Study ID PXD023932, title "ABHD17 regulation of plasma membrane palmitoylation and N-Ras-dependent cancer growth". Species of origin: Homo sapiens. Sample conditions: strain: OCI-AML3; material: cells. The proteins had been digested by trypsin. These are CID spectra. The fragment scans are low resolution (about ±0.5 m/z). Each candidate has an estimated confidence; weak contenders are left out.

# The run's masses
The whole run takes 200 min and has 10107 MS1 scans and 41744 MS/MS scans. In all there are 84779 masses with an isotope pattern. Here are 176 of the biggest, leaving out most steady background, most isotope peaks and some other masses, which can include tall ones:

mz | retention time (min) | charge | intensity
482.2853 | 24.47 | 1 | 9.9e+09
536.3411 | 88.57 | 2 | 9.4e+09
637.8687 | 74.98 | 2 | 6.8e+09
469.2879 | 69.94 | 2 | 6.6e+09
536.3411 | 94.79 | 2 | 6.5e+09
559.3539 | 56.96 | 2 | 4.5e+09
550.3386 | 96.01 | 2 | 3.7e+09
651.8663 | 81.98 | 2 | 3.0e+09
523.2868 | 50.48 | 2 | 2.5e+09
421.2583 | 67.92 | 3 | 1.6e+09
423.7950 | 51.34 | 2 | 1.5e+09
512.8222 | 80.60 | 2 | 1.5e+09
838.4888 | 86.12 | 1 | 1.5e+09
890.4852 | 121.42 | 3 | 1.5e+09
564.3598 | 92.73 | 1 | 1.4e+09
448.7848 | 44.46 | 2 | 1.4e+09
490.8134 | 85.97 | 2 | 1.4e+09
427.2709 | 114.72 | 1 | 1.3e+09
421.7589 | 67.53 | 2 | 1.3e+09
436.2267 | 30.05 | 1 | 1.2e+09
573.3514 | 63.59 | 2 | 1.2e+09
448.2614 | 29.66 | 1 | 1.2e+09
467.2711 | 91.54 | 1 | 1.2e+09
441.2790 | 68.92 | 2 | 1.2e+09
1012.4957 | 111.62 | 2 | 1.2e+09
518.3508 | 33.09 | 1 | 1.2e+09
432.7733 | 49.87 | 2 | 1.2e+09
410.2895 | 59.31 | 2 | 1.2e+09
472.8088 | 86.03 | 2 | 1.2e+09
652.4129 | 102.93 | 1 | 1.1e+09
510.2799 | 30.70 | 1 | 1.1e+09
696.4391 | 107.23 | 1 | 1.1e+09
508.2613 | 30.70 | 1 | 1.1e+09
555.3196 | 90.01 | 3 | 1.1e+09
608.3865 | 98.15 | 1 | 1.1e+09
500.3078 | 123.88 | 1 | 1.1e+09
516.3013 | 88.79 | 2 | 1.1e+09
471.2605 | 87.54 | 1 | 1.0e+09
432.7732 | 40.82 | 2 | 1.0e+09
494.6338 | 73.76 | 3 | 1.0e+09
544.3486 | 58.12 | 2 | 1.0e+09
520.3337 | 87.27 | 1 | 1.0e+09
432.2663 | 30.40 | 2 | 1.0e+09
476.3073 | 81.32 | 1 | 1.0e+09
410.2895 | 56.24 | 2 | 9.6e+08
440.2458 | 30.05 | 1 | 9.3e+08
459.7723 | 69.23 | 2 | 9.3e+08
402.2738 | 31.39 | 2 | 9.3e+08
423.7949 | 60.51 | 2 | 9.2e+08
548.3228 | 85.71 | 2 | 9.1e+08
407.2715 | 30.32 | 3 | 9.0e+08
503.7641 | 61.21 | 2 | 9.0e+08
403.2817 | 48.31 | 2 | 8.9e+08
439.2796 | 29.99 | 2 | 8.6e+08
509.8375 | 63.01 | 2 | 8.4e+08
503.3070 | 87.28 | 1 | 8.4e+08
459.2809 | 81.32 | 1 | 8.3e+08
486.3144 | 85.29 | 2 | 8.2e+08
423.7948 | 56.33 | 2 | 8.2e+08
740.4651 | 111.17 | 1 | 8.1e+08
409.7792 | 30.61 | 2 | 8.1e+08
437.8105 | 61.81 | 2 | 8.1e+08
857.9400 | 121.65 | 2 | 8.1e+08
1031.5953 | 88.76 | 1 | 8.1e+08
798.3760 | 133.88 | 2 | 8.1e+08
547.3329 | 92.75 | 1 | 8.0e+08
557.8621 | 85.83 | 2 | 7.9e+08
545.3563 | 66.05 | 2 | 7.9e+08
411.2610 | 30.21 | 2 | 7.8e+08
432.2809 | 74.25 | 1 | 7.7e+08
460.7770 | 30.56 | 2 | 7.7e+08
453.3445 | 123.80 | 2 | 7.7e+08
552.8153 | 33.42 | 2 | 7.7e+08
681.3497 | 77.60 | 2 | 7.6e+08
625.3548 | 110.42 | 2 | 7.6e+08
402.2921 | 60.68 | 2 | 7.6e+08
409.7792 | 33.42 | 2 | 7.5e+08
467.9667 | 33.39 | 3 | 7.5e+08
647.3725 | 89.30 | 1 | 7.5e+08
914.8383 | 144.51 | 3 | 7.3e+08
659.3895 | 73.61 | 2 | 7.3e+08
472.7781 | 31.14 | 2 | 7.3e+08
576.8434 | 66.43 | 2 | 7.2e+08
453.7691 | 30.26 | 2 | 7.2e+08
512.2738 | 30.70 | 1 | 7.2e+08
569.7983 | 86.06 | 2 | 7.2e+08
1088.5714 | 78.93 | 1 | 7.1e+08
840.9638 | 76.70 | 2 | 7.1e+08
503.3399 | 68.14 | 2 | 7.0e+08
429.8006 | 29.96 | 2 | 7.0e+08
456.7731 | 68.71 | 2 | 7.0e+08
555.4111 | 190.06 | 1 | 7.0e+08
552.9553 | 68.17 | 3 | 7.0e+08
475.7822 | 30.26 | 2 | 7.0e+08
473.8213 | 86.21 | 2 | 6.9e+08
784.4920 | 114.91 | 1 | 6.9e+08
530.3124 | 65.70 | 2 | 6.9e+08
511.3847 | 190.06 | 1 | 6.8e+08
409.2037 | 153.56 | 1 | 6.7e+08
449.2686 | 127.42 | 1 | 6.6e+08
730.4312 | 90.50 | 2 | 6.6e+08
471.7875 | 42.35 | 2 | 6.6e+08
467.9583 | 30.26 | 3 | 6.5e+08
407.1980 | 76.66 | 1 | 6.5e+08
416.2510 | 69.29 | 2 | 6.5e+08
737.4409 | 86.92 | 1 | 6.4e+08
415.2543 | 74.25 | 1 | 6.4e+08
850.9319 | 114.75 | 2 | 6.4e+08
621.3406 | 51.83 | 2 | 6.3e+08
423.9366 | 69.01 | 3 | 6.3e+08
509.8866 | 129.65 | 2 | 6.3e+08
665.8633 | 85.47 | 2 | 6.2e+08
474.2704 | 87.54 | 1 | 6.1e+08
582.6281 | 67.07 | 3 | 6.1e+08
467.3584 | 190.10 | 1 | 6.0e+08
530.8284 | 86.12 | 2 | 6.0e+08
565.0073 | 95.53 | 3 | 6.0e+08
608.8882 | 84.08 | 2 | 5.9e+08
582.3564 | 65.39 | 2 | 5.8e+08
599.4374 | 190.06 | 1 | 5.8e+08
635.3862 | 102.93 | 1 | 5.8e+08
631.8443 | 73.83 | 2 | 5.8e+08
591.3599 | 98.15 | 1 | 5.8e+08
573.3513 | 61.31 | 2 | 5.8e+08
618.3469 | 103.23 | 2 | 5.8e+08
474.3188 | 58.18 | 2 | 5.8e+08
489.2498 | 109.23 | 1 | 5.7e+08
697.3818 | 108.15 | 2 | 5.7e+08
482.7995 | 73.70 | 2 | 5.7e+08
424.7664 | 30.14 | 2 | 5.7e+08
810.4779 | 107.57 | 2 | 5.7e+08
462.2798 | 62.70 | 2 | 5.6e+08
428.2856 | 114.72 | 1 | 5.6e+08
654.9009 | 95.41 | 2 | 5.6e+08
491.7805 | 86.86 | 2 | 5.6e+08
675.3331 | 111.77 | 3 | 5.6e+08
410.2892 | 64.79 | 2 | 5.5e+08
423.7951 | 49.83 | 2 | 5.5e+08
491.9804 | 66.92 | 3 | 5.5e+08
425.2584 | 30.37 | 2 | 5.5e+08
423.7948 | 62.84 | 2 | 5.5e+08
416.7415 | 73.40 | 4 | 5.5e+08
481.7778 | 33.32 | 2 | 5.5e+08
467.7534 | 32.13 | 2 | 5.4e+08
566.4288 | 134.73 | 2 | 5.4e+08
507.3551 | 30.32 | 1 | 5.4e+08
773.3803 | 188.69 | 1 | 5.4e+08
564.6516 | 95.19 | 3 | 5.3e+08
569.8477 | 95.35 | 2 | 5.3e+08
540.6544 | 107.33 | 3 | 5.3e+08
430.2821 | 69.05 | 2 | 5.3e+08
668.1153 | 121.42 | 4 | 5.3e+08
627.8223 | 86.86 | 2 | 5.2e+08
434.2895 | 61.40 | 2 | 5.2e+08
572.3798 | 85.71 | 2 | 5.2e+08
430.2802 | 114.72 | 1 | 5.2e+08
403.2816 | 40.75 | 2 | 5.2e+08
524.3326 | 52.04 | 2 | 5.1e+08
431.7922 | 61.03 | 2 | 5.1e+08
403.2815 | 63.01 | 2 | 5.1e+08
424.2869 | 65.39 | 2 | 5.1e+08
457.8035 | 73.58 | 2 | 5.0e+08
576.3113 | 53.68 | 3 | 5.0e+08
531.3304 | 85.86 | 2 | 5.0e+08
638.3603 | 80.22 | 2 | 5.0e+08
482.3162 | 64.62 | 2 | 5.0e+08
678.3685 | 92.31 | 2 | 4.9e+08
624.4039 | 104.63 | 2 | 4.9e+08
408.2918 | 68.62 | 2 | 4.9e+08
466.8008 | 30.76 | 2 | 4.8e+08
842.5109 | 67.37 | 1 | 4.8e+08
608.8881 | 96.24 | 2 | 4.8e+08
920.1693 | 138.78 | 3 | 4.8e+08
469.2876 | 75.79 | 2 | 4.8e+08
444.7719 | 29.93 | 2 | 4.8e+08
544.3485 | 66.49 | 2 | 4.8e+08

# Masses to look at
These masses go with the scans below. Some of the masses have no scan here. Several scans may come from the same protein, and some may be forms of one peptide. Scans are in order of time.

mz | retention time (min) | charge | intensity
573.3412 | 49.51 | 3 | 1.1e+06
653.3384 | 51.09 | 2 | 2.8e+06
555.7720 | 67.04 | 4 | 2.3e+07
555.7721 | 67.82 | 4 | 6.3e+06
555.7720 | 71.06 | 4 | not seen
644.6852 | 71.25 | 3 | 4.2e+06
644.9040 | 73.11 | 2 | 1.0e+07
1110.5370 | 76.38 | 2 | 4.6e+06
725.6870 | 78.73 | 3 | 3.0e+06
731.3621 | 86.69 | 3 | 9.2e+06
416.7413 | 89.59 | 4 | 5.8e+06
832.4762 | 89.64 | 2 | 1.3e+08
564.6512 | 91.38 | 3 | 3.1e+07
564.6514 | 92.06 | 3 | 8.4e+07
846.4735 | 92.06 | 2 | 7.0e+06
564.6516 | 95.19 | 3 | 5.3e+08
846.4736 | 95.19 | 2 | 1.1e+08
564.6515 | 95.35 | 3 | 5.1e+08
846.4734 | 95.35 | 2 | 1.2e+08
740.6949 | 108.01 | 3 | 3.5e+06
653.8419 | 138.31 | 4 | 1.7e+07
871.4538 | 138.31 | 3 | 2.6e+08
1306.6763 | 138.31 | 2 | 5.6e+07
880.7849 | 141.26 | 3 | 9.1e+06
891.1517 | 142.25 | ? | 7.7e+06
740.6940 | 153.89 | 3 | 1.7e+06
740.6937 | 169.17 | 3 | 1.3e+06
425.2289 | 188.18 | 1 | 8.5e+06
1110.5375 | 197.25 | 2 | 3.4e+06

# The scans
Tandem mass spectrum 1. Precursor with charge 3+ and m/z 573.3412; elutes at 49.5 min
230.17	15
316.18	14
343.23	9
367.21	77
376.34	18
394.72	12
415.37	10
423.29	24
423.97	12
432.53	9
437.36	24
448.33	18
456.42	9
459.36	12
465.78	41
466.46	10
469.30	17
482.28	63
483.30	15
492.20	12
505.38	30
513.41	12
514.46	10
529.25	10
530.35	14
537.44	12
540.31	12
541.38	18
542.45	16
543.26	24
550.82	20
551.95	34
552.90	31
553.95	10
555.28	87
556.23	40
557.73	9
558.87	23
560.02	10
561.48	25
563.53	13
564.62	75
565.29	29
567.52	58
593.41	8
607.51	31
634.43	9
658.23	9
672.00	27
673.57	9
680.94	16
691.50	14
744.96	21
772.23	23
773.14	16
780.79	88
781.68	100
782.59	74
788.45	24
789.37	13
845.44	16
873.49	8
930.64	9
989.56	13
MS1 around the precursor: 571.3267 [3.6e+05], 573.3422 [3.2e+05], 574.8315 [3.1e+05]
Assignments:
y1: 376.34
y2: 505.38
y3: 634.43
y4: 691.50
y5: 788.45
y5++: 394.72
y6: 845.44
y6++: 423.29
b5: 873.49
b5++: 437.36
b6: 930.64
b6++: 465.78
b9++: 607.51
b10++: 672.00
prec-H2O+++: 567.52
y5 13C: 789.37
Best match: (tmt)-K(tmt)AGGTGPGEEK(tmt)
Certainty: 99%

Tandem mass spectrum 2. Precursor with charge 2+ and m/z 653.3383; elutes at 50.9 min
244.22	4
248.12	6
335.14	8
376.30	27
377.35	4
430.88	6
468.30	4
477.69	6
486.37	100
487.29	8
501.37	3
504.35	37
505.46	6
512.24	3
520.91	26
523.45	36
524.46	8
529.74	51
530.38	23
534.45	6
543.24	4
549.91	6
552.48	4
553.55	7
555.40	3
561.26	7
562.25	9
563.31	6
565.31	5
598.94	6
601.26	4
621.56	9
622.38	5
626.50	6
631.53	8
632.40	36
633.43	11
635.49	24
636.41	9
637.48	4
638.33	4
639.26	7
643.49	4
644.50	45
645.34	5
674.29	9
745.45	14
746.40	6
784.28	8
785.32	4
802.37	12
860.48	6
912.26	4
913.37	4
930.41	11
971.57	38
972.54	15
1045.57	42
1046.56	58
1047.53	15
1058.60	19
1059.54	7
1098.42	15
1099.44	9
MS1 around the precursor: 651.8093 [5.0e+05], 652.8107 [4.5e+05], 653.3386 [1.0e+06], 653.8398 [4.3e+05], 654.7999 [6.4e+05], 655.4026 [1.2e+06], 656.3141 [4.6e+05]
Assignments:
y1: 376.30
y2: 504.35
y3: 632.40
y4: 745.45
y6: 971.57
y7: 1058.60
y7++: 529.74
b2: 248.12
b3: 335.14
b5: 561.26
b6: 674.29
b7: 802.37
b8: 930.41
y7-H2O++: 520.91
b5-H2O: 543.24
b7-H2O: 784.28
b8-NH3: 913.37
y2-H2O or y6++: 486.37
prec-H2O++: 644.50
y1 13C: 377.35
y2 13C: 505.46
y3 13C: 633.43
y4 13C: 746.40
y6 13C: 972.54
y7 13C: 1059.54
Best match: SC(cam)SPELQQK(tmt)
Certainty: 99%

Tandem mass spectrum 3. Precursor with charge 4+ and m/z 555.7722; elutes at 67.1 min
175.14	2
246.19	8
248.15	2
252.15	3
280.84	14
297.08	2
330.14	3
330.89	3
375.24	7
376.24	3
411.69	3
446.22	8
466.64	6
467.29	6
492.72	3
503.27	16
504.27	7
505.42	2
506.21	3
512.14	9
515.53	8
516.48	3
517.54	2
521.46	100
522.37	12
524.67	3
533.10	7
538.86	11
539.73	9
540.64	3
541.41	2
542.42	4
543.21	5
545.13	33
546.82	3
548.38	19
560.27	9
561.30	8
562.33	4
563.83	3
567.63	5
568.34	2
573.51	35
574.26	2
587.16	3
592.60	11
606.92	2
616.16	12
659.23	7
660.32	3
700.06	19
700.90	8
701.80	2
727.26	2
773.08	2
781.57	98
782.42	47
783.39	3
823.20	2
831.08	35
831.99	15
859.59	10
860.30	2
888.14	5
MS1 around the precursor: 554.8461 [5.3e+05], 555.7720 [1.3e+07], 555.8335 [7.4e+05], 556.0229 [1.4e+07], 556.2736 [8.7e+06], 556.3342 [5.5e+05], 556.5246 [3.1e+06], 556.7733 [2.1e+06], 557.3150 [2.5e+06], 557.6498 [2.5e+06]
Assignments:
y1: 175.14
y2: 246.19
y3: 375.24
y4: 446.22
y5: 503.27
y5++: 252.15
y6: 560.27
y6++: 280.84
y7++: 330.14
b11++: 700.06
b12++: 781.57
b13++: 831.08
b14++: 859.59
y6-NH3: 543.21
y11-H2O++: 538.86
Best match: (tmt)-NAHS(fo)ATTWSGQYVGGAEAR
Certainty: 30%
Could also be: (tmt)-NAHSAT(fo)TWSGQYVGGAEAR [20%]; (tmt)-NAHSATT(fo)WSGQYVGGAEAR [20%]; (tmt)-NAHSATTWS(fo)GQYVGGAEAR [10%]
The site of the modification is ambiguous.

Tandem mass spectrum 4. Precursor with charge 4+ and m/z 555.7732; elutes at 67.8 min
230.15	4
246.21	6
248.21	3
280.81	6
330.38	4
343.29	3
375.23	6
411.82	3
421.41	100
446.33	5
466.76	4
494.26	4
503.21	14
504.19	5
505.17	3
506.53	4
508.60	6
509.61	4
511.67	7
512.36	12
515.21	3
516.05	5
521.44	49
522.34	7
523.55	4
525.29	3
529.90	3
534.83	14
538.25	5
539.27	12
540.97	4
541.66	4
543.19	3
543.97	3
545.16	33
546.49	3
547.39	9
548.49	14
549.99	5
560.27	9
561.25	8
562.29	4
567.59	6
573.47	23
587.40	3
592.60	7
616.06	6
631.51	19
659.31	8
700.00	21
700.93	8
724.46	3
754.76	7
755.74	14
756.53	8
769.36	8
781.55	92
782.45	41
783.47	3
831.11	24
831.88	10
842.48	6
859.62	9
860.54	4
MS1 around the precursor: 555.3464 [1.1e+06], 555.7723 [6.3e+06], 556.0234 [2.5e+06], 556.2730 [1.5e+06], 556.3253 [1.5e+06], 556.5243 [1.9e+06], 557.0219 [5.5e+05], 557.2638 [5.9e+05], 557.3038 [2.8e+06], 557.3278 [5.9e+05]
Assignments:
y2: 246.21
y3: 375.23
y4: 446.33
y5: 503.21
y6: 560.27
y7: 659.31
y14++: 755.74
b11++: 700.00
b12++: 781.55
b13++: 831.11
b14++: 859.62
Best match: (tmt)-NAHSATTWS(fo)GQYVGGAEAR
Certainty: 40%
Could also be: (tmt)-NAHS(fo)ATTWSGQYVGGAEAR [15%]; (tmt)-NAHSAT(fo)TWSGQYVGGAEAR [15%]; (tmt)-NAHSATT(fo)WSGQYVGGAEAR [15%]
The site of the modification is ambiguous.

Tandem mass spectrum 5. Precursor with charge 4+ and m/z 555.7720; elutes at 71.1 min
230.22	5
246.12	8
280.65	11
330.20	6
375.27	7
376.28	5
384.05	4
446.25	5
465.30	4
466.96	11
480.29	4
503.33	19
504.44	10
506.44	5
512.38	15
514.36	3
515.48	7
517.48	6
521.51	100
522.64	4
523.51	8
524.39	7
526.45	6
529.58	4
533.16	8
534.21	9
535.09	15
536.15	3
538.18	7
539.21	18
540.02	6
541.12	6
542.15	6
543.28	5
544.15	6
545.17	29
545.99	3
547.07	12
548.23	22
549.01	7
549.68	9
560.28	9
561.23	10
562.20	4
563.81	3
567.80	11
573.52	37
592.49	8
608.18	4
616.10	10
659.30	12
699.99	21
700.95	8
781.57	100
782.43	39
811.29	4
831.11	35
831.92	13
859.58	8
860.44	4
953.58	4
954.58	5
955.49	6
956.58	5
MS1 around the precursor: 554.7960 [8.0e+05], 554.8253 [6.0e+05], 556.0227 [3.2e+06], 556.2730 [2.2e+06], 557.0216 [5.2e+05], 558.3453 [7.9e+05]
Assignments:
y2: 246.12
y3: 375.27
y4: 446.25
y5: 503.33
y6: 560.28
y6++: 280.65
y7: 659.30
b6: 811.29
b8++: 549.68
b11++: 699.99
b12++: 781.57
b13++: 831.11
b14++: 859.58
y9-H2O++: 466.96
b3-H2O: 534.21
Best match: (tmt)-NAHSATTWS(fo)GQYVGGAEAR
Certainty: 30%
Could also be: (tmt)-NAHSATT(fo)WSGQYVGGAEAR [25%]; (tmt)-NAHS(fo)ATTWSGQYVGGAEAR [20%]; (tmt)-NAHSAT(fo)TWSGQYVGGAEAR [15%]
The site of the modification is ambiguous.

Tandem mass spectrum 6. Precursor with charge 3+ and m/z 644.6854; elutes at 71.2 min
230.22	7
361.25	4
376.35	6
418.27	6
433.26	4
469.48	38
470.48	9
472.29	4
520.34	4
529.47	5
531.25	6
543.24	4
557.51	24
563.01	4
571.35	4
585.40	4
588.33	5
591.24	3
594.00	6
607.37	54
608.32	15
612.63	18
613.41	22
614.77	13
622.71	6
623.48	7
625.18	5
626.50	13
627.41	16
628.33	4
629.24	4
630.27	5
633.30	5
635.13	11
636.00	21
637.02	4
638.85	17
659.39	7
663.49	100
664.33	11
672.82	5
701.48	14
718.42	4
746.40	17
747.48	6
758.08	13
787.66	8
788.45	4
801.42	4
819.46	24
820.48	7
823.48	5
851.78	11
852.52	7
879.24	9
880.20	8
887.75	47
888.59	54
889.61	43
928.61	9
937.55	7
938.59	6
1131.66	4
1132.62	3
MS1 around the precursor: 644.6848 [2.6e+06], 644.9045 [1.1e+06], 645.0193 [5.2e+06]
Assignments:
y1: 376.35
y2: 433.26
y3: 520.34
y4: 607.37
y6: 819.46
y9++: 594.00
y11++: 672.82
y12++: 701.48
y13++: 758.08
y14++: 823.48
b2: 418.27
b3: 531.25
b4: 588.33
b5: 659.39
b6: 746.40
b9++: 557.51
b11++: 663.49
y6-H2O: 801.42
prec-H2O+++: 638.85
y4 13C: 608.32
b6 13C: 747.48
y6 13C: 820.48
Best match: (tmt)-GMLGASPNRPDSSGK(tmt)
Certainty: 99%

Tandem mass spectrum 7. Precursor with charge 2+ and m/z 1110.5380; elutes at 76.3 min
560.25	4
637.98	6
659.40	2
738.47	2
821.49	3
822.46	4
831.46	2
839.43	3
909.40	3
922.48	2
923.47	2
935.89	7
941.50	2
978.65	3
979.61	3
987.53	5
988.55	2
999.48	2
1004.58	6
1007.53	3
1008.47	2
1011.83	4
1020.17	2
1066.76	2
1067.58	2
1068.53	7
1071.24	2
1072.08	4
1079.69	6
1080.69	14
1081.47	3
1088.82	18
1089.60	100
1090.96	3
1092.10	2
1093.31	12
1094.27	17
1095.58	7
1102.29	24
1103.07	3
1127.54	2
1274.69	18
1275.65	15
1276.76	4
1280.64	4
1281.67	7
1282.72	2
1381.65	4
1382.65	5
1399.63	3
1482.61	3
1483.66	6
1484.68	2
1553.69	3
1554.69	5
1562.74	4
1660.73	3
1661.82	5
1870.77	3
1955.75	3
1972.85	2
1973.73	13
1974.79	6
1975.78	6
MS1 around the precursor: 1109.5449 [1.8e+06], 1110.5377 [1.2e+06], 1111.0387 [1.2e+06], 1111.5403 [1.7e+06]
Assignments:
y6: 560.25
y7: 659.40
y10: 1007.53
y11: 1094.27
y12: 1280.64
y14: 1482.61
y15: 1553.69
b5: 738.47
b6: 839.43
b13: 1660.73
b6-H2O: 821.49
b7-H2O: 922.48
prec-NH3++: 1102.29
y10 13C: 1008.47
Best match: (tmt)-NAHS(fo)ATTWSGQYVGGAEAR
Certainty: 85%

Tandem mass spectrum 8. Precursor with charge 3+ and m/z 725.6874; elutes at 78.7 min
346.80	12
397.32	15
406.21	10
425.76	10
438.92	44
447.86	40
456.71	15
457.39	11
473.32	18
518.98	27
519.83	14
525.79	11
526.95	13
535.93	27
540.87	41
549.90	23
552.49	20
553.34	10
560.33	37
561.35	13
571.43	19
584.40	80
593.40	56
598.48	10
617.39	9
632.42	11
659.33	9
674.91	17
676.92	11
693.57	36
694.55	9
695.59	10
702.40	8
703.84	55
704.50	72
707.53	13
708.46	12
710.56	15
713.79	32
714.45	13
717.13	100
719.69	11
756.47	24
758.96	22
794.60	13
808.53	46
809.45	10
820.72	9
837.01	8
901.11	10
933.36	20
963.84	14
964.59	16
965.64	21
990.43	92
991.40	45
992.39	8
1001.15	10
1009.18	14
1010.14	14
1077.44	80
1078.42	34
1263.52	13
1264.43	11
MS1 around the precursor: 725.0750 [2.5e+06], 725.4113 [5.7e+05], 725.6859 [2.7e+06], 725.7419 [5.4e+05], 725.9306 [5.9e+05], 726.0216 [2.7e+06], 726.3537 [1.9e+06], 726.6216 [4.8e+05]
Assignments:
y6: 560.33
y7: 659.33
y9: 933.36
y10: 990.43
y11: 1077.44
y12: 1263.52
y12++: 632.42
b6++: 406.21
b7++: 456.71
b8++: 549.90
b9++: 593.40
b12++: 758.96
b13++: 808.53
b14++: 837.01
b16++: 901.11
b17++: 965.64
b18++: 1001.15
b9-H2O++: 584.40
prec-H2O+++: 719.69
y6 13C: 561.35
y10 13C: 991.40
y11 13C: 1078.42
y12 13C: 1264.43
Best match: (tmt)-NAHSATTWSGQ(-nh3)YVGGAEAR
Certainty: 75%

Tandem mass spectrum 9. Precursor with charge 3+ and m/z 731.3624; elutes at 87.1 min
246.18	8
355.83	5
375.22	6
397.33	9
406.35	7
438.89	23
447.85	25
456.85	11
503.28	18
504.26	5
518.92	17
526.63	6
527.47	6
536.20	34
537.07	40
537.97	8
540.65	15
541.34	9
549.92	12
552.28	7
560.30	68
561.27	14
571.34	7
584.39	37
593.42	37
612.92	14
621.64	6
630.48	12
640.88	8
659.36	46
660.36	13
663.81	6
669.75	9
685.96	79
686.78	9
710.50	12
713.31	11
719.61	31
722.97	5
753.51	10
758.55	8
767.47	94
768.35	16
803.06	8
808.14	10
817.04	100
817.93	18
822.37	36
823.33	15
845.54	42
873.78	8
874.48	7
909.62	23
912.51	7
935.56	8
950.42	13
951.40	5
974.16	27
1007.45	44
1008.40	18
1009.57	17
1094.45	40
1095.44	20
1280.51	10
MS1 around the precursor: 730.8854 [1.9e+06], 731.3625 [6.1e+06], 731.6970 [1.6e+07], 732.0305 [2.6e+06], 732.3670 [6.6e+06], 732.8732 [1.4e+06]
Against scan 7, the neutral mass is about 28.00 Da lighter. The peaks in common include scan 7's y6, y7, y10, y11 and y12. Moved by the same mass: that scan's b5 to 710.50.
Assignments:
y2: 246.18
y3: 375.22
y5: 503.28
y6: 560.30
y7: 659.36
y8: 822.37
y9: 950.42
y10: 1007.45
y11: 1094.45
y12: 1280.51
y12++: 640.88
b3: 552.28
b5: 710.50
b5++: 355.83
b6++: 406.35
b7: 912.51
b7++: 456.85
b8++: 549.92
b9++: 593.42
b11++: 685.96
b12++: 767.47
b13++: 817.04
b14++: 845.54
b15++: 873.78
b16++: 909.62
b17++: 974.16
b9-H2O++: 584.39
b10-H2O++: 612.92
b12-H2O++: 758.55
y6 13C: 561.27
y7 13C: 660.36
y8 13C: 823.33
y9 13C: 951.40
y10 13C: 1008.40
y11 13C: 1095.44
Best match: (tmt)-NAHSATTWSGQYVGGAEAR
Certainty: 99%

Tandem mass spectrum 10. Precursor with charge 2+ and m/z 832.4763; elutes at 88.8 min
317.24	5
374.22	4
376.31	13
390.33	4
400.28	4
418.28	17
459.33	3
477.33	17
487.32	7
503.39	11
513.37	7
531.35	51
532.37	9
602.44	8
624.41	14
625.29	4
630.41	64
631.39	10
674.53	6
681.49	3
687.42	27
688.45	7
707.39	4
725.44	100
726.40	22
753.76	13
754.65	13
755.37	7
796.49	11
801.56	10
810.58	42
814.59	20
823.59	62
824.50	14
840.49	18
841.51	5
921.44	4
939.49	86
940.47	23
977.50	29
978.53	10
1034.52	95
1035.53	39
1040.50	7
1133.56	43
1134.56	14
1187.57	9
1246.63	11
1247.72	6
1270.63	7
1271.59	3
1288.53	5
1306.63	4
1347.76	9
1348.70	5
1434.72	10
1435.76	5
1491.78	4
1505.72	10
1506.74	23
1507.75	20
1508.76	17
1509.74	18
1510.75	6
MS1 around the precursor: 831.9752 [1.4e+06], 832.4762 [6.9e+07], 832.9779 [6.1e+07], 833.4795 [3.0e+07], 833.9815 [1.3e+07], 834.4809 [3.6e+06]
Assignments:
y1: 376.31
y2: 477.33
y3: 624.41
y4: 725.44
y5: 840.49
y6: 977.50
y7: 1034.52
y8: 1133.56
y9: 1246.63
y10: 1347.76
y10++: 674.53
b1: 317.24
b2: 418.28
b3: 531.35
b4: 630.41
b5: 687.42
b7: 939.49
b8: 1040.50
b9: 1187.57
b10: 1288.53
y2-H2O: 459.33
y4-H2O: 707.39
b2-H2O: 400.28
b3-H2O: 513.37
b7-H2O: 921.44
b10-H2O: 1270.63
a2: 390.33
a3: 503.39
a4: 602.44
a6: 796.49
prec-H2O++: 823.59
b3 13C: 532.37
y3 13C: 625.29
b4 13C: 631.39
b5 13C: 688.45
y4 13C: 726.40
y5 13C: 841.51
b7 13C: 940.47
y6 13C: 978.53
y7 13C: 1035.53
y8 13C: 1134.56
y9 13C: 1247.72
b10-H2O 13C: 1271.59
y10 13C: 1348.70
Best match: (tmt)-STLVGHDTFTK(tmt)
Certainty: 99%

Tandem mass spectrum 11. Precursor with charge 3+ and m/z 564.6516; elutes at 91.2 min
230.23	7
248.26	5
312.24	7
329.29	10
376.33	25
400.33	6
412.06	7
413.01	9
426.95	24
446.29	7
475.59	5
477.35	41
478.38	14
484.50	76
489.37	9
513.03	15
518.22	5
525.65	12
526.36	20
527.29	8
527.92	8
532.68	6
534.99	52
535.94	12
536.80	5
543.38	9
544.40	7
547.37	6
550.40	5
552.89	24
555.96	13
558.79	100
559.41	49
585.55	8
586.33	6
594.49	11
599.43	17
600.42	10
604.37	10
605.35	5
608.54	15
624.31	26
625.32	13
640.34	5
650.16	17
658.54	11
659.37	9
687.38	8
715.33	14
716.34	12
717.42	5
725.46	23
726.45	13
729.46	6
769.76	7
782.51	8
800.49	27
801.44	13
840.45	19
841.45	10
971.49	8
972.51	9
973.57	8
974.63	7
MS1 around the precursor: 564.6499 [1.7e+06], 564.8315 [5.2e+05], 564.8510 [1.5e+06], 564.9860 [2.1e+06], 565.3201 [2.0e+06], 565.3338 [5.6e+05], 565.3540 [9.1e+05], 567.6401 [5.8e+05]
Relative to scan 10, this peptide measures about 27.99 Da heavier. Recurring here: scan 10's y1, y2, y3, y4 and y5. Moved by the same mass: that scan's b2 to 446.29, b3 to 559.41, b5 to 715.33.
Assignments:
y1: 376.33
y2: 477.35
y3: 624.31
y4: 725.46
y5: 840.45
y6++: 489.37
b2: 446.29
b3: 559.41
b5: 715.33
b6++: 426.95
b7++: 484.50
b8++: 534.99
b9++: 608.54
b4-H2O: 640.34
b9-H2O++: 599.43
prec-H2O+++: 558.79
y2 13C: 478.38
y3 13C: 625.32
y4 13C: 726.45
y5 13C: 841.45
Best match: (tmt)-S(fo)TLVGHDTFTK(tmt)
Certainty: 55%
Could also be: (tmt)-ST(fo)LVGHDTFTK(tmt) [35%]
The site of the modification is ambiguous.

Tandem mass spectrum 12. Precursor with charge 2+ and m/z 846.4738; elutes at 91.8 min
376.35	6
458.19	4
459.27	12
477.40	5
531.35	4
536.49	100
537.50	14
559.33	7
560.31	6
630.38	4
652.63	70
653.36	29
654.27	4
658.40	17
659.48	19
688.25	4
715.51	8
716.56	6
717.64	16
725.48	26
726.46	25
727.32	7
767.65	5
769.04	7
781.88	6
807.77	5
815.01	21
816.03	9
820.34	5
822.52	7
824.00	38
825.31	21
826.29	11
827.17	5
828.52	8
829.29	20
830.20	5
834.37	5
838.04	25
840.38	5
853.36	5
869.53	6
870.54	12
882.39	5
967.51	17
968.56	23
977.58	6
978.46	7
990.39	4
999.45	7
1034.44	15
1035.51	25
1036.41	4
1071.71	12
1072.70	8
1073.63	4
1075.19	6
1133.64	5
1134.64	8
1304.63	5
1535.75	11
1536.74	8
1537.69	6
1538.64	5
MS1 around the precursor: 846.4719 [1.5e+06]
Against scan 10, this peptide measures about 27.99 Da heavier. Recurring here: that scan's y1, y2, y4, y5, y6, y7 and y8. Shifted by that mass: scan 10's b3 to 559.33, b4 to 658.40, b5 to 715.51, b7 to 967.51.
Assignments:
y1: 376.35
y2: 477.40
y4: 725.48
y5: 840.38
y6: 977.58
y7: 1034.44
y8: 1133.64
b3: 559.33
b4: 658.40
b5: 715.51
b7: 967.51
y2-H2O: 459.27
y5-H2O: 822.52
b6-H2O: 834.37
a3: 531.35
a4: 630.38
Best match: (tmt)-ST(fo)LVGHDTFTK(tmt)
Certainty: 65%
Could also be: (tmt)-S(fo)TLVGHDTFTK(tmt) [25%]
The site of the modification is ambiguous.

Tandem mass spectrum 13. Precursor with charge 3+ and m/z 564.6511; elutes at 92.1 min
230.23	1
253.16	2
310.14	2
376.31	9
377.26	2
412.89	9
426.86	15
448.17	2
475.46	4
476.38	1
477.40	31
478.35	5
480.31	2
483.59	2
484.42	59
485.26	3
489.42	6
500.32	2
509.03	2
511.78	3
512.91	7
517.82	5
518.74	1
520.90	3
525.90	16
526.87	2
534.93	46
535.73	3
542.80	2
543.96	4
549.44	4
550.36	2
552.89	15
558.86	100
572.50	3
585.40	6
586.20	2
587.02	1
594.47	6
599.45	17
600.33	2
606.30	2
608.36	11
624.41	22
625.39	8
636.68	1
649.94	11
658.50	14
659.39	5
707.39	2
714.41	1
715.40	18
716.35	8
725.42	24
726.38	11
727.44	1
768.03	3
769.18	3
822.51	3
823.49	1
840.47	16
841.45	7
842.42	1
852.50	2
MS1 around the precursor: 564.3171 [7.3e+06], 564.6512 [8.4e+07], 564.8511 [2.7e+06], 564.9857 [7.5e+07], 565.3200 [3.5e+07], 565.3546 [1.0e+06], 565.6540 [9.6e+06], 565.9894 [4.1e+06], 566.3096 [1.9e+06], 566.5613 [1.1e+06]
Against scan 10, this peptide measures about 27.99 Da heavier. Recurring here: that scan's y1, y2, y3, y4 and y5. Moved by the same mass: scan 10's b4 to 658.50, b5 to 715.40.
Assignments:
y1: 376.31
y2: 477.40
y3: 624.41
y4: 725.42
y5: 840.47
y6++: 489.42
y7++: 517.82
b4: 658.50
b5: 715.40
b6: 852.50
b6++: 426.86
b7++: 484.42
b8++: 534.93
b9++: 608.36
y4-H2O: 707.39
y5-H2O: 822.51
b8-H2O++: 525.90
b9-H2O++: 599.45
b10-H2O++: 649.94
prec-H2O+++: 558.86
y1 13C: 377.26
y2 13C: 478.35
y3 13C: 625.39
b4 13C: 659.39
b5 13C: 716.35
y4 13C: 726.38
y5-H2O 13C: 823.49
y5 13C: 841.45
Best match: (tmt)-S(fo)TLVGHDTFTK(tmt)
Certainty: 50%
Could also be: (tmt)-ST(fo)LVGHDTFTK(tmt) [35%]
The site of the modification is ambiguous.

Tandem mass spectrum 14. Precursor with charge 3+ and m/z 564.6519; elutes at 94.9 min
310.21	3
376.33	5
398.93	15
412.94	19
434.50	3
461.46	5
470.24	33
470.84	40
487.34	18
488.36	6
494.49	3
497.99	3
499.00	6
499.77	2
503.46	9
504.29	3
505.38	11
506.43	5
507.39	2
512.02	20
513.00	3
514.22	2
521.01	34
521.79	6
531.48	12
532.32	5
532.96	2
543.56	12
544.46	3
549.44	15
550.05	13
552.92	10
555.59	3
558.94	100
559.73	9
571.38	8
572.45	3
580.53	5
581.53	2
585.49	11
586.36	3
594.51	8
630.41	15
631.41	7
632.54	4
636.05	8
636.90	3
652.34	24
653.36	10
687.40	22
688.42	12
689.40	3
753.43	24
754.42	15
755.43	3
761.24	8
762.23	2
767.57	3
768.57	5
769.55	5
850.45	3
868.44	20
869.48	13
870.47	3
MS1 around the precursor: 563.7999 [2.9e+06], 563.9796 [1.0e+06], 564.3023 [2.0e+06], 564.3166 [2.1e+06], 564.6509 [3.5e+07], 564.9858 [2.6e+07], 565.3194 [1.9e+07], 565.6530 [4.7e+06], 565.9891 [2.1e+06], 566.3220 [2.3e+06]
Compared with scan 10, the neutral mass is about 28.00 Da heavier. Recurring here: scan 10's b4, b5 and y1. Moved by the same mass: that scan's y2 to 505.38, y3 to 652.34, y4 to 753.43, y5 to 868.44.
Assignments:
y1: 376.33
y2: 505.38
y3: 652.34
y4: 753.43
y5: 868.44
y6++: 503.46
b4: 630.41
b5: 687.40
b6++: 412.94
b7++: 470.24
b8++: 521.01
b9++: 594.51
y2-H2O: 487.34
y5-H2O: 850.45
b8-H2O++: 512.02
b9-H2O++: 585.49
prec-H2O+++: 558.94
y2 13C: 506.43
b4 13C: 631.41
y3 13C: 653.36
y4 13C: 754.42
y5 13C: 869.48
Best match: (tmt)-STLVGHDTFT(fo)K(tmt)
Certainty: 90%

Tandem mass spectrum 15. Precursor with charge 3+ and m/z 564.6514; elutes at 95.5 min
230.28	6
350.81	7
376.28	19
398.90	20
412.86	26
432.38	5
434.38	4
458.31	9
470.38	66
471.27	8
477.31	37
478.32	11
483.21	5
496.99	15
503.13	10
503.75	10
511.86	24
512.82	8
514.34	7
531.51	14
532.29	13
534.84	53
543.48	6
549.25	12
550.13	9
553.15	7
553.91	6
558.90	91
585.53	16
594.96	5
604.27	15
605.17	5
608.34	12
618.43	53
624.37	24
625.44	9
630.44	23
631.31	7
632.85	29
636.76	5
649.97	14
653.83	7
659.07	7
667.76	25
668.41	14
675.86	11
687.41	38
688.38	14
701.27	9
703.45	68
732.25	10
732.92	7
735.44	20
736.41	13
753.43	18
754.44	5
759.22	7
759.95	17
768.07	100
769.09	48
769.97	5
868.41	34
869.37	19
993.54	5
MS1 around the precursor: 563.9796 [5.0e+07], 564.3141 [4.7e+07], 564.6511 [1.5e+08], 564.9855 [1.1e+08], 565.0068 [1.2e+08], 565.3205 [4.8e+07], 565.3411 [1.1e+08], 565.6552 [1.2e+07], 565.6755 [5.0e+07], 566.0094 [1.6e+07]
The same precursor as scan 14. A modification may sit on another residue here, which would move the fragments between the two sites. Recurring here: that scan's b4, b5, b6++, b7++, y1, y4, y5 and y6++.
Assignments:
y1: 376.28
y2: 477.31
y3: 624.37
y4: 753.43
y5: 868.41
y6++: 503.75
b4: 630.44
b5: 687.41
b6++: 412.86
b7++: 470.38
b8++: 534.84
b9++: 608.34
b10++: 659.07
y4-H2O: 735.44
b10-H2O++: 649.97
prec-H2O+++: 558.90
y2 13C: 478.32
y3 13C: 625.44
b4 13C: 631.31
y4 13C: 754.44
y5 13C: 869.37
Best match: (tmt)-STLVGHDT(fo)FTK(tmt)
Certainty: 90%

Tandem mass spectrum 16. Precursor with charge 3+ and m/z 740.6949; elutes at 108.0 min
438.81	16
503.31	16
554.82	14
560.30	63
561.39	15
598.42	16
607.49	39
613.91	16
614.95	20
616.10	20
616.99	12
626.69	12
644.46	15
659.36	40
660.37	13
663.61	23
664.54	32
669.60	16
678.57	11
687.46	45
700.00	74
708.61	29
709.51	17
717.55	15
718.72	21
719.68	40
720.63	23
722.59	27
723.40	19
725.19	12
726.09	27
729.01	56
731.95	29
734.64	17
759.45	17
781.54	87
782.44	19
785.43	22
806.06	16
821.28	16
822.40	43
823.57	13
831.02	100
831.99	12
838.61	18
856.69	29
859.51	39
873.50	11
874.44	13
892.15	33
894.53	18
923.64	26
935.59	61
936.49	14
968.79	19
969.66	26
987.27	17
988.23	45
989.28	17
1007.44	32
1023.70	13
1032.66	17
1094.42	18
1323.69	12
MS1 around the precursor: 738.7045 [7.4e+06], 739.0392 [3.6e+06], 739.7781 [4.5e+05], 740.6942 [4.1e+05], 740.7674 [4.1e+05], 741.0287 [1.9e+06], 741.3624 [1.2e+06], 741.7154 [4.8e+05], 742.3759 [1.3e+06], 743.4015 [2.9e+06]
Assignments:
y5: 503.31
y6: 560.30
y7: 659.36
y8: 822.40
y10: 1007.44
y11: 1094.42
b9++: 607.49
b11++: 700.00
b12++: 781.54
b13++: 831.02
b14++: 859.51
b16++: 923.64
b17++: 988.23
b18++: 1023.70
b9-H2O++: 598.42
y6 13C: 561.39
y7 13C: 660.37
y8 13C: 823.57
Best match: (tmt)-NAHS(fo)ATTWSGQYVGGAEAR
Certainty: 45%
Could also be: (tmt)-NAHSAT(fo)TWSGQYVGGAEAR [20%]; (tmt)-NAHSATT(fo)WSGQYVGGAEAR [15%]; (tmt)-NAHSATTWS(fo)GQYVGGAEAR [5%]
The site of the modification is ambiguous.

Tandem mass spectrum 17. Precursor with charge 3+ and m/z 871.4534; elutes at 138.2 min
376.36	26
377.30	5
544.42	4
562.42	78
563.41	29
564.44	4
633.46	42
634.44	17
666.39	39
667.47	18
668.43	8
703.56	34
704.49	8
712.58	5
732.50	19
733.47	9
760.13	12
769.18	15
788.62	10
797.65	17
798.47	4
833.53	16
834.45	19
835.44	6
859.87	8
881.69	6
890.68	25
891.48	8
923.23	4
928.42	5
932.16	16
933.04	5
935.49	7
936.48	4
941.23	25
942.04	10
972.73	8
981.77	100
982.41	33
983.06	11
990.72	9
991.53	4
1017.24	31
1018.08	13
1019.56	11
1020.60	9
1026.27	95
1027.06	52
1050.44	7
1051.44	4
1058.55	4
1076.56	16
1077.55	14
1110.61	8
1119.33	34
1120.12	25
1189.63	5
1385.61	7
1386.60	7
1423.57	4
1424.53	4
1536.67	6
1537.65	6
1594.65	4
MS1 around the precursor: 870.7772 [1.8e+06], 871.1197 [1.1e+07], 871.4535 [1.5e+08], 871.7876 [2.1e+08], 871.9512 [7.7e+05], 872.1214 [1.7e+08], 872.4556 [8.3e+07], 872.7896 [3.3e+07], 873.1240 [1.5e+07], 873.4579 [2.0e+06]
Assignments:
y1: 376.36
y2: 562.42
y3: 633.46
y4: 732.50
y5: 833.53
y6: 1019.56
y7: 1076.56
y8: 1189.63
b4: 666.39
b6: 834.45
b7: 935.49
b8: 1050.44
b13: 1423.57
b13++: 712.58
b14: 1536.67
b14++: 769.18
b15++: 797.65
b16++: 890.68
b17++: 941.23
b18++: 990.72
b19++: 1026.27
b20++: 1119.33
y2-H2O: 544.42
y7-H2O: 1058.55
b13-H2O++: 703.56
b14-H2O++: 760.13
b15-H2O++: 788.62
b17-H2O++: 932.16
b18-H2O++: 981.77
b19-H2O++: 1017.24
y1 13C: 377.30
y2 13C: 563.41
y3 13C: 634.44
b4 13C: 667.47
y4 13C: 733.47
b6 13C: 835.44
b7 13C: 936.48
y6 13C: 1020.60
b8 13C: 1051.44
y7 13C: 1077.55
b13 13C: 1424.53
b14 13C: 1537.65
Best match: (tmt)-YDSAPATDGSGTALGWTVAWK(tmt)
Certainty: 99%

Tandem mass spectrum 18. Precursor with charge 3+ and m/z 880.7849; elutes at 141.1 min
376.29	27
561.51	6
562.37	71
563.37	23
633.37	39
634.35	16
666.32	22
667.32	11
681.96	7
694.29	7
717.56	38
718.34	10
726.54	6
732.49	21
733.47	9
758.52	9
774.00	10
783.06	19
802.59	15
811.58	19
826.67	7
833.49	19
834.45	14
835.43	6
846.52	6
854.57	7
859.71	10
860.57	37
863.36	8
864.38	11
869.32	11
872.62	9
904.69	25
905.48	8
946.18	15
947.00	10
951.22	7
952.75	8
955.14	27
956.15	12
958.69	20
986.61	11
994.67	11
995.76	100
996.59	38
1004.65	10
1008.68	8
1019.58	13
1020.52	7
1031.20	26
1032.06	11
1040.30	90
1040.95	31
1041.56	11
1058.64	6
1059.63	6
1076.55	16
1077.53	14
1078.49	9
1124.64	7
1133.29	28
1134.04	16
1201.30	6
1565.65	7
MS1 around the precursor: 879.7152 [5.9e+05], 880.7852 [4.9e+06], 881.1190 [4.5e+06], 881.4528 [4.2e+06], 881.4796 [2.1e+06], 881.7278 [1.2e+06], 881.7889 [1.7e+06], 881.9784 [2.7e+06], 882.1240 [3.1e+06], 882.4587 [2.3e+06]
Compared with scan 17, the neutral mass is about 27.99 Da heavier. Recurring here: scan 17's b4, y1, y2, y3, y4, y5, y6 and y7. Moved by the same mass, divided by the ion's charge: that scan's b13++ to 726.54, b14++ to 783.06, b15++ to 811.58, b16++ to 904.69, b17++ to 955.14.
Assignments:
y1: 376.29
y2: 562.37
y3: 633.37
y4: 732.49
y5: 833.49
y6: 1019.58
y7: 1076.55
b4: 666.32
b13++: 726.54
b14++: 783.06
b15++: 811.58
b16++: 904.69
b17++: 955.14
b18++: 1004.65
b19++: 1040.30
b20++: 1133.29
b13-H2O++: 717.56
b14-H2O++: 774.00
b15-H2O++: 802.59
b17-H2O++: 946.18
b18-H2O++: 995.76
b19-H2O++: 1031.20
y2 13C: 563.37
y3 13C: 634.35
b4 13C: 667.32
y4 13C: 733.47
y6 13C: 1020.52
Best match: (tmt)-YDSAPAT(fo)DGSGTALGWTVAWK(tmt)
Certainty: 50%
Could also be: (tmt)-YDSAPATDGS(fo)GTALGWTVAWK(tmt) [15%]; (tmt)-YDSAPATDGSGT(fo)ALGWTVAWK(tmt) [10%]; (tmt)-YDS(fo)APATDGSGTALGWTVAWK(tmt) [5%]
The site of the modification is ambiguous.

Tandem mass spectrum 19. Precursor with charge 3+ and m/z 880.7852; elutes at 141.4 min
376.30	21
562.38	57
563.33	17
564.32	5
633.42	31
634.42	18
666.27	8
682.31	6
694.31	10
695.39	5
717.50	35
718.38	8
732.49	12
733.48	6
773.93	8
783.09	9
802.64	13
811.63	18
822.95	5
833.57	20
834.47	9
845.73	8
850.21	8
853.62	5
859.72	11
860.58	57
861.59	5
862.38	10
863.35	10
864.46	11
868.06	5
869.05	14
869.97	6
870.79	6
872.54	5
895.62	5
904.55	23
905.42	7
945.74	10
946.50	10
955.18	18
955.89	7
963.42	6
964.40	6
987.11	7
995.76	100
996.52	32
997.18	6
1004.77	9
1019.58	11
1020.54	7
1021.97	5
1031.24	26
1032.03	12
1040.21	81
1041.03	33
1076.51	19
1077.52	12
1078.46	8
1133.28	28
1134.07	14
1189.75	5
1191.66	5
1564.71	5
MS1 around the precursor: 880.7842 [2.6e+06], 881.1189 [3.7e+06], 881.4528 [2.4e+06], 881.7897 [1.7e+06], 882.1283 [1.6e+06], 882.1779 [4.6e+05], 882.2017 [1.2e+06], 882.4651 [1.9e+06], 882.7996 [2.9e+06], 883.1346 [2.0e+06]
Compared with scan 17, the neutral mass is about 28.00 Da heavier. The peaks in common include scan 17's y1, y2, y3, y4, y5, y6, y7 and y8. Moved by the same mass, divided by the ion's charge: that scan's b4 to 694.31, b6 to 862.38, b7 to 963.42, b14 to 1564.71, b14++ to 783.09.
Assignments:
y1: 376.30
y2: 562.38
y3: 633.42
y4: 732.49
y5: 833.57
y6: 1019.58
y7: 1076.51
y8: 1189.75
b4: 694.31
b6: 862.38
b7: 963.42
b14: 1564.71
b14++: 783.09
b15++: 811.63
b16++: 904.55
b17++: 955.18
b18++: 1004.77
b19++: 1040.21
b20++: 1133.28
b13-H2O++: 717.50
b15-H2O++: 802.64
b16-H2O++: 895.62
b18-H2O++: 995.76
b19-H2O++: 1031.24
y2 13C: 563.33
b4 13C: 695.39
y4 13C: 733.48
y6 13C: 1020.54
y7 13C: 1077.52
Best match: (tmt)-YDS(fo)APATDGSGTALGWTVAWK(tmt)
Certainty: 50%
Could also be: (tmt)-YDSAPAT(fo)DGSGTALGWTVAWK(tmt) [25%]
The site of the modification is ambiguous.

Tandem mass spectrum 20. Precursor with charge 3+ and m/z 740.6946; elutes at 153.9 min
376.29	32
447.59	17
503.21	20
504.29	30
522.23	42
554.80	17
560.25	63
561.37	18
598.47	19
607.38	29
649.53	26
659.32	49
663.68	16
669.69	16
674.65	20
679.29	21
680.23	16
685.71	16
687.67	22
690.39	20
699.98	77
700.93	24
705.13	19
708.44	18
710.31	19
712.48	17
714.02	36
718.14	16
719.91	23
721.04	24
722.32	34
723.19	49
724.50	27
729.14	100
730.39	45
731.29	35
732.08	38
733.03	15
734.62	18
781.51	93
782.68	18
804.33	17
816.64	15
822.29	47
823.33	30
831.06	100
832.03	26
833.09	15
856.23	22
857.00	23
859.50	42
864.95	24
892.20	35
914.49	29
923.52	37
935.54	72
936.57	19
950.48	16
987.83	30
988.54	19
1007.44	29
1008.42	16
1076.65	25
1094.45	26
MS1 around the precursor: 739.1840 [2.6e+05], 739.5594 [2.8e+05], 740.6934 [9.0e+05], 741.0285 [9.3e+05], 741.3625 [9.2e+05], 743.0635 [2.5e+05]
Assignments: nothing assigned
Best match: unassigned

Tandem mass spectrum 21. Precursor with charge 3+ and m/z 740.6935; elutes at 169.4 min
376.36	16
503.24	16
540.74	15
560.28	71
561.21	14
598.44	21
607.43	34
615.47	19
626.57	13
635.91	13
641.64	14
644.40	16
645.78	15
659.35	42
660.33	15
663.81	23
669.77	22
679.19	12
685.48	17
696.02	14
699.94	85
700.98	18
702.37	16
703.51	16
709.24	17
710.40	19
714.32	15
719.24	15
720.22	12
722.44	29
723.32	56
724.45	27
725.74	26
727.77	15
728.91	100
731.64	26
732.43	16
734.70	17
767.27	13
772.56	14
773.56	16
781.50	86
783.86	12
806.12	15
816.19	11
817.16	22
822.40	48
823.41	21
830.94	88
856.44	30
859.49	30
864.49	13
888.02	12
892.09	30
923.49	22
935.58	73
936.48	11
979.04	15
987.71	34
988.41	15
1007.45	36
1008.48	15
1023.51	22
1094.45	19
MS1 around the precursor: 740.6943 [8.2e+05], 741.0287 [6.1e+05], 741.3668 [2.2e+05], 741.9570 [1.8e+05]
Assignments:
y5: 503.24
y6: 560.28
y7: 659.35
y8: 822.40
y10: 1007.45
y11: 1094.45
b5: 710.40
b9++: 607.43
b10++: 635.91
b11++: 699.94
b12++: 781.50
b13++: 830.94
b14++: 859.49
b15++: 888.02
b17++: 987.71
b18++: 1023.51
b16++ or b7-NH3: 923.49
y6 13C: 561.21
y7 13C: 660.33
y8 13C: 823.41
y10 13C: 1008.48
Best match: (tmt)-NAHSATT(fo)WSGQYVGGAEAR
Certainty: 30%
Could also be: (tmt)-NAHSAT(fo)TWSGQYVGGAEAR [30%]; (tmt)-NAHS(fo)ATTWSGQYVGGAEAR [20%]; (tmt)-NAHSATTWS(fo)GQYVGGAEAR [5%]
The site of the modification is ambiguous.

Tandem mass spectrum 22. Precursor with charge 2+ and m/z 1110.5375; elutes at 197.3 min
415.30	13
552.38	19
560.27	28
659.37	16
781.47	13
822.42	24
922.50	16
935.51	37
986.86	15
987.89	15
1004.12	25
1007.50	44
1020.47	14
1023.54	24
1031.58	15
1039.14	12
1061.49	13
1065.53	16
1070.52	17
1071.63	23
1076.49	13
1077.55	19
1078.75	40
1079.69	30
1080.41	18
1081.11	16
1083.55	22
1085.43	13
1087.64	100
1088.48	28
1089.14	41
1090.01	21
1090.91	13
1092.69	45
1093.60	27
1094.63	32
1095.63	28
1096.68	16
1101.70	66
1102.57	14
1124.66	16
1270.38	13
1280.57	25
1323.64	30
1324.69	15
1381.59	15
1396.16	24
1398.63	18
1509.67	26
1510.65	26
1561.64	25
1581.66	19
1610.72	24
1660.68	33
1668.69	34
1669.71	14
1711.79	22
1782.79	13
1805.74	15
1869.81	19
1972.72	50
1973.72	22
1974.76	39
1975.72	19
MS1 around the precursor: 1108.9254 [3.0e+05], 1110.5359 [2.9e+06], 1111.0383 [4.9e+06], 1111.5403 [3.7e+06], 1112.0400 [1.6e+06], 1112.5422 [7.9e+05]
The same precursor as scan 7, but 121 min later. A modification may sit on another residue here, which would move the fragments between the two sites. Recurring here: scan 7's b13, y6, y7, y10, y11 and y12.
Assignments:
y6: 560.27
y7: 659.37
y8: 822.42
y10: 1007.50
y11: 1094.63
y12: 1280.57
y13: 1381.59
y14: 1510.65
y15: 1581.66
y16: 1668.69
y17: 1805.74
b2: 415.30
b3: 552.38
b11: 1398.63
b12: 1561.64
b12++: 781.47
b13: 1660.68
b17: 1974.76
b17++: 987.89
b18++: 1023.54
y11-H2O: 1076.49
y11-NH3: 1077.55
b7-H2O: 922.50
prec-H2O++: 1101.70
y16 13C: 1669.71
b17 13C: 1975.72
Best match: (tmt)-NAHSAT(fo)TWSGQYVGGAEAR
Certainty: 75%
Could also be: (tmt)-NAHSATT(fo)WSGQYVGGAEAR [10%]
The site of the modification is ambiguous.

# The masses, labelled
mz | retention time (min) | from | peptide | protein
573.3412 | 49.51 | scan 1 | (tmt)-K(tmt)AGGTGPGEEK(tmt) | APEH
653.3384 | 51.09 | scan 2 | SC(cam)SPELQQK(tmt) | CBR1
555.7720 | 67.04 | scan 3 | (tmt)-NAHS(fo)ATTWSGQYVGGAEAR (site uncertain) | Streptavidin (P22629) of Streptomyces avidinii, a contaminant
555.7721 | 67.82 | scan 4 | (tmt)-NAHSATTWS(fo)GQYVGGAEAR (site uncertain) | Streptavidin (P22629) of Streptomyces avidinii, a contaminant
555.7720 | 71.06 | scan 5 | (tmt)-NAHSATTWS(fo)GQYVGGAEAR (site uncertain) | Streptavidin (P22629) of Streptomyces avidinii, a contaminant
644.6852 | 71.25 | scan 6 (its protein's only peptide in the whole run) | (tmt)-GMLGASPNRPDSSGK(tmt) | FAM219B (rests on one peptide)
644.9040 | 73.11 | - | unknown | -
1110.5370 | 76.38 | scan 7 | (tmt)-NAHS(fo)ATTWSGQYVGGAEAR | Streptavidin (P22629) of Streptomyces avidinii, a contaminant
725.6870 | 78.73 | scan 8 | (tmt)-NAHSATTWSGQ(-nh3)YVGGAEAR (uncertain) | Streptavidin (P22629) of Streptomyces avidinii, a contaminant, if the peptide is right
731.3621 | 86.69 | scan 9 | (tmt)-NAHSATTWSGQYVGGAEAR | Streptavidin (P22629) of Streptomyces avidinii, a contaminant
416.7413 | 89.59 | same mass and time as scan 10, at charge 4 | (tmt)-STLVGHDTFTK(tmt) | Streptavidin (P22629) of Streptomyces avidinii, a contaminant
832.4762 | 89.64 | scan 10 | (tmt)-STLVGHDTFTK(tmt) | Streptavidin (P22629) of Streptomyces avidinii, a contaminant
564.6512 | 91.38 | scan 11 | (tmt)-S(fo)TLVGHDTFTK(tmt) (site uncertain) | Streptavidin (P22629) of Streptomyces avidinii, a contaminant
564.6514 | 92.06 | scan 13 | (tmt)-S(fo)TLVGHDTFTK(tmt) (site uncertain) | Streptavidin (P22629) of Streptomyces avidinii, a contaminant
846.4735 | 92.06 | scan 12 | (tmt)-ST(fo)LVGHDTFTK(tmt) (site uncertain) | Streptavidin (P22629) of Streptomyces avidinii, a contaminant
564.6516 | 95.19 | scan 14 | (tmt)-STLVGHDTFT(fo)K(tmt) | Streptavidin (P22629) of Streptomyces avidinii, a contaminant
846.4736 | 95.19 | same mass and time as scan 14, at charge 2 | (tmt)-STLVGHDTFT(fo)K(tmt) | Streptavidin (P22629) of Streptomyces avidinii, a contaminant
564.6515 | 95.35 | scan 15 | (tmt)-STLVGHDT(fo)FTK(tmt) | Streptavidin (P22629) of Streptomyces avidinii, a contaminant
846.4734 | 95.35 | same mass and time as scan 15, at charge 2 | (tmt)-STLVGHDT(fo)FTK(tmt) | Streptavidin (P22629) of Streptomyces avidinii, a contaminant
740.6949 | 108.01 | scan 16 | (tmt)-NAHS(fo)ATTWSGQYVGGAEAR (site uncertain) | Streptavidin (P22629) of Streptomyces avidinii, a contaminant
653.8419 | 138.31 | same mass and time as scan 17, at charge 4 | (tmt)-YDSAPATDGSGTALGWTVAWK(tmt) | Streptavidin (P22629) of Streptomyces avidinii, a contaminant
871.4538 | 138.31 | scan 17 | (tmt)-YDSAPATDGSGTALGWTVAWK(tmt) | Streptavidin (P22629) of Streptomyces avidinii, a contaminant
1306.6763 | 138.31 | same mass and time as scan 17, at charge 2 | (tmt)-YDSAPATDGSGTALGWTVAWK(tmt) | Streptavidin (P22629) of Streptomyces avidinii, a contaminant
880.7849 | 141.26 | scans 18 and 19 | (tmt)-YDS(fo)APATDGSGTALGWTVAWK(tmt) (uncertain) | Streptavidin (P22629) of Streptomyces avidinii, a contaminant, if the peptide is right
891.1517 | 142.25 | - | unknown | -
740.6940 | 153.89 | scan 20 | unknown | -
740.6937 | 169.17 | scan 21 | (tmt)-NAHSATT(fo)WSGQYVGGAEAR (site uncertain) | Streptavidin (P22629) of Streptomyces avidinii, a contaminant
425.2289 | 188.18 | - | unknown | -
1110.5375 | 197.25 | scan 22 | (tmt)-NAHSAT(fo)TWSGQYVGGAEAR (site uncertain) | Streptavidin (P22629) of Streptomyces avidinii, a contaminant

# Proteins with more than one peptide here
- Scans 3, 4, 5, 7, 9, 10, 11, 12, 13, 14, 15, 16, 17, 18, 21 and 22: 3 peptides of Streptavidin (P22629, Streptomyces avidinii), a common contaminant. These scans cover residues 84-104, 109-127 and 146-156 of its 183 residues. Scans 8 and 19 may belong here too.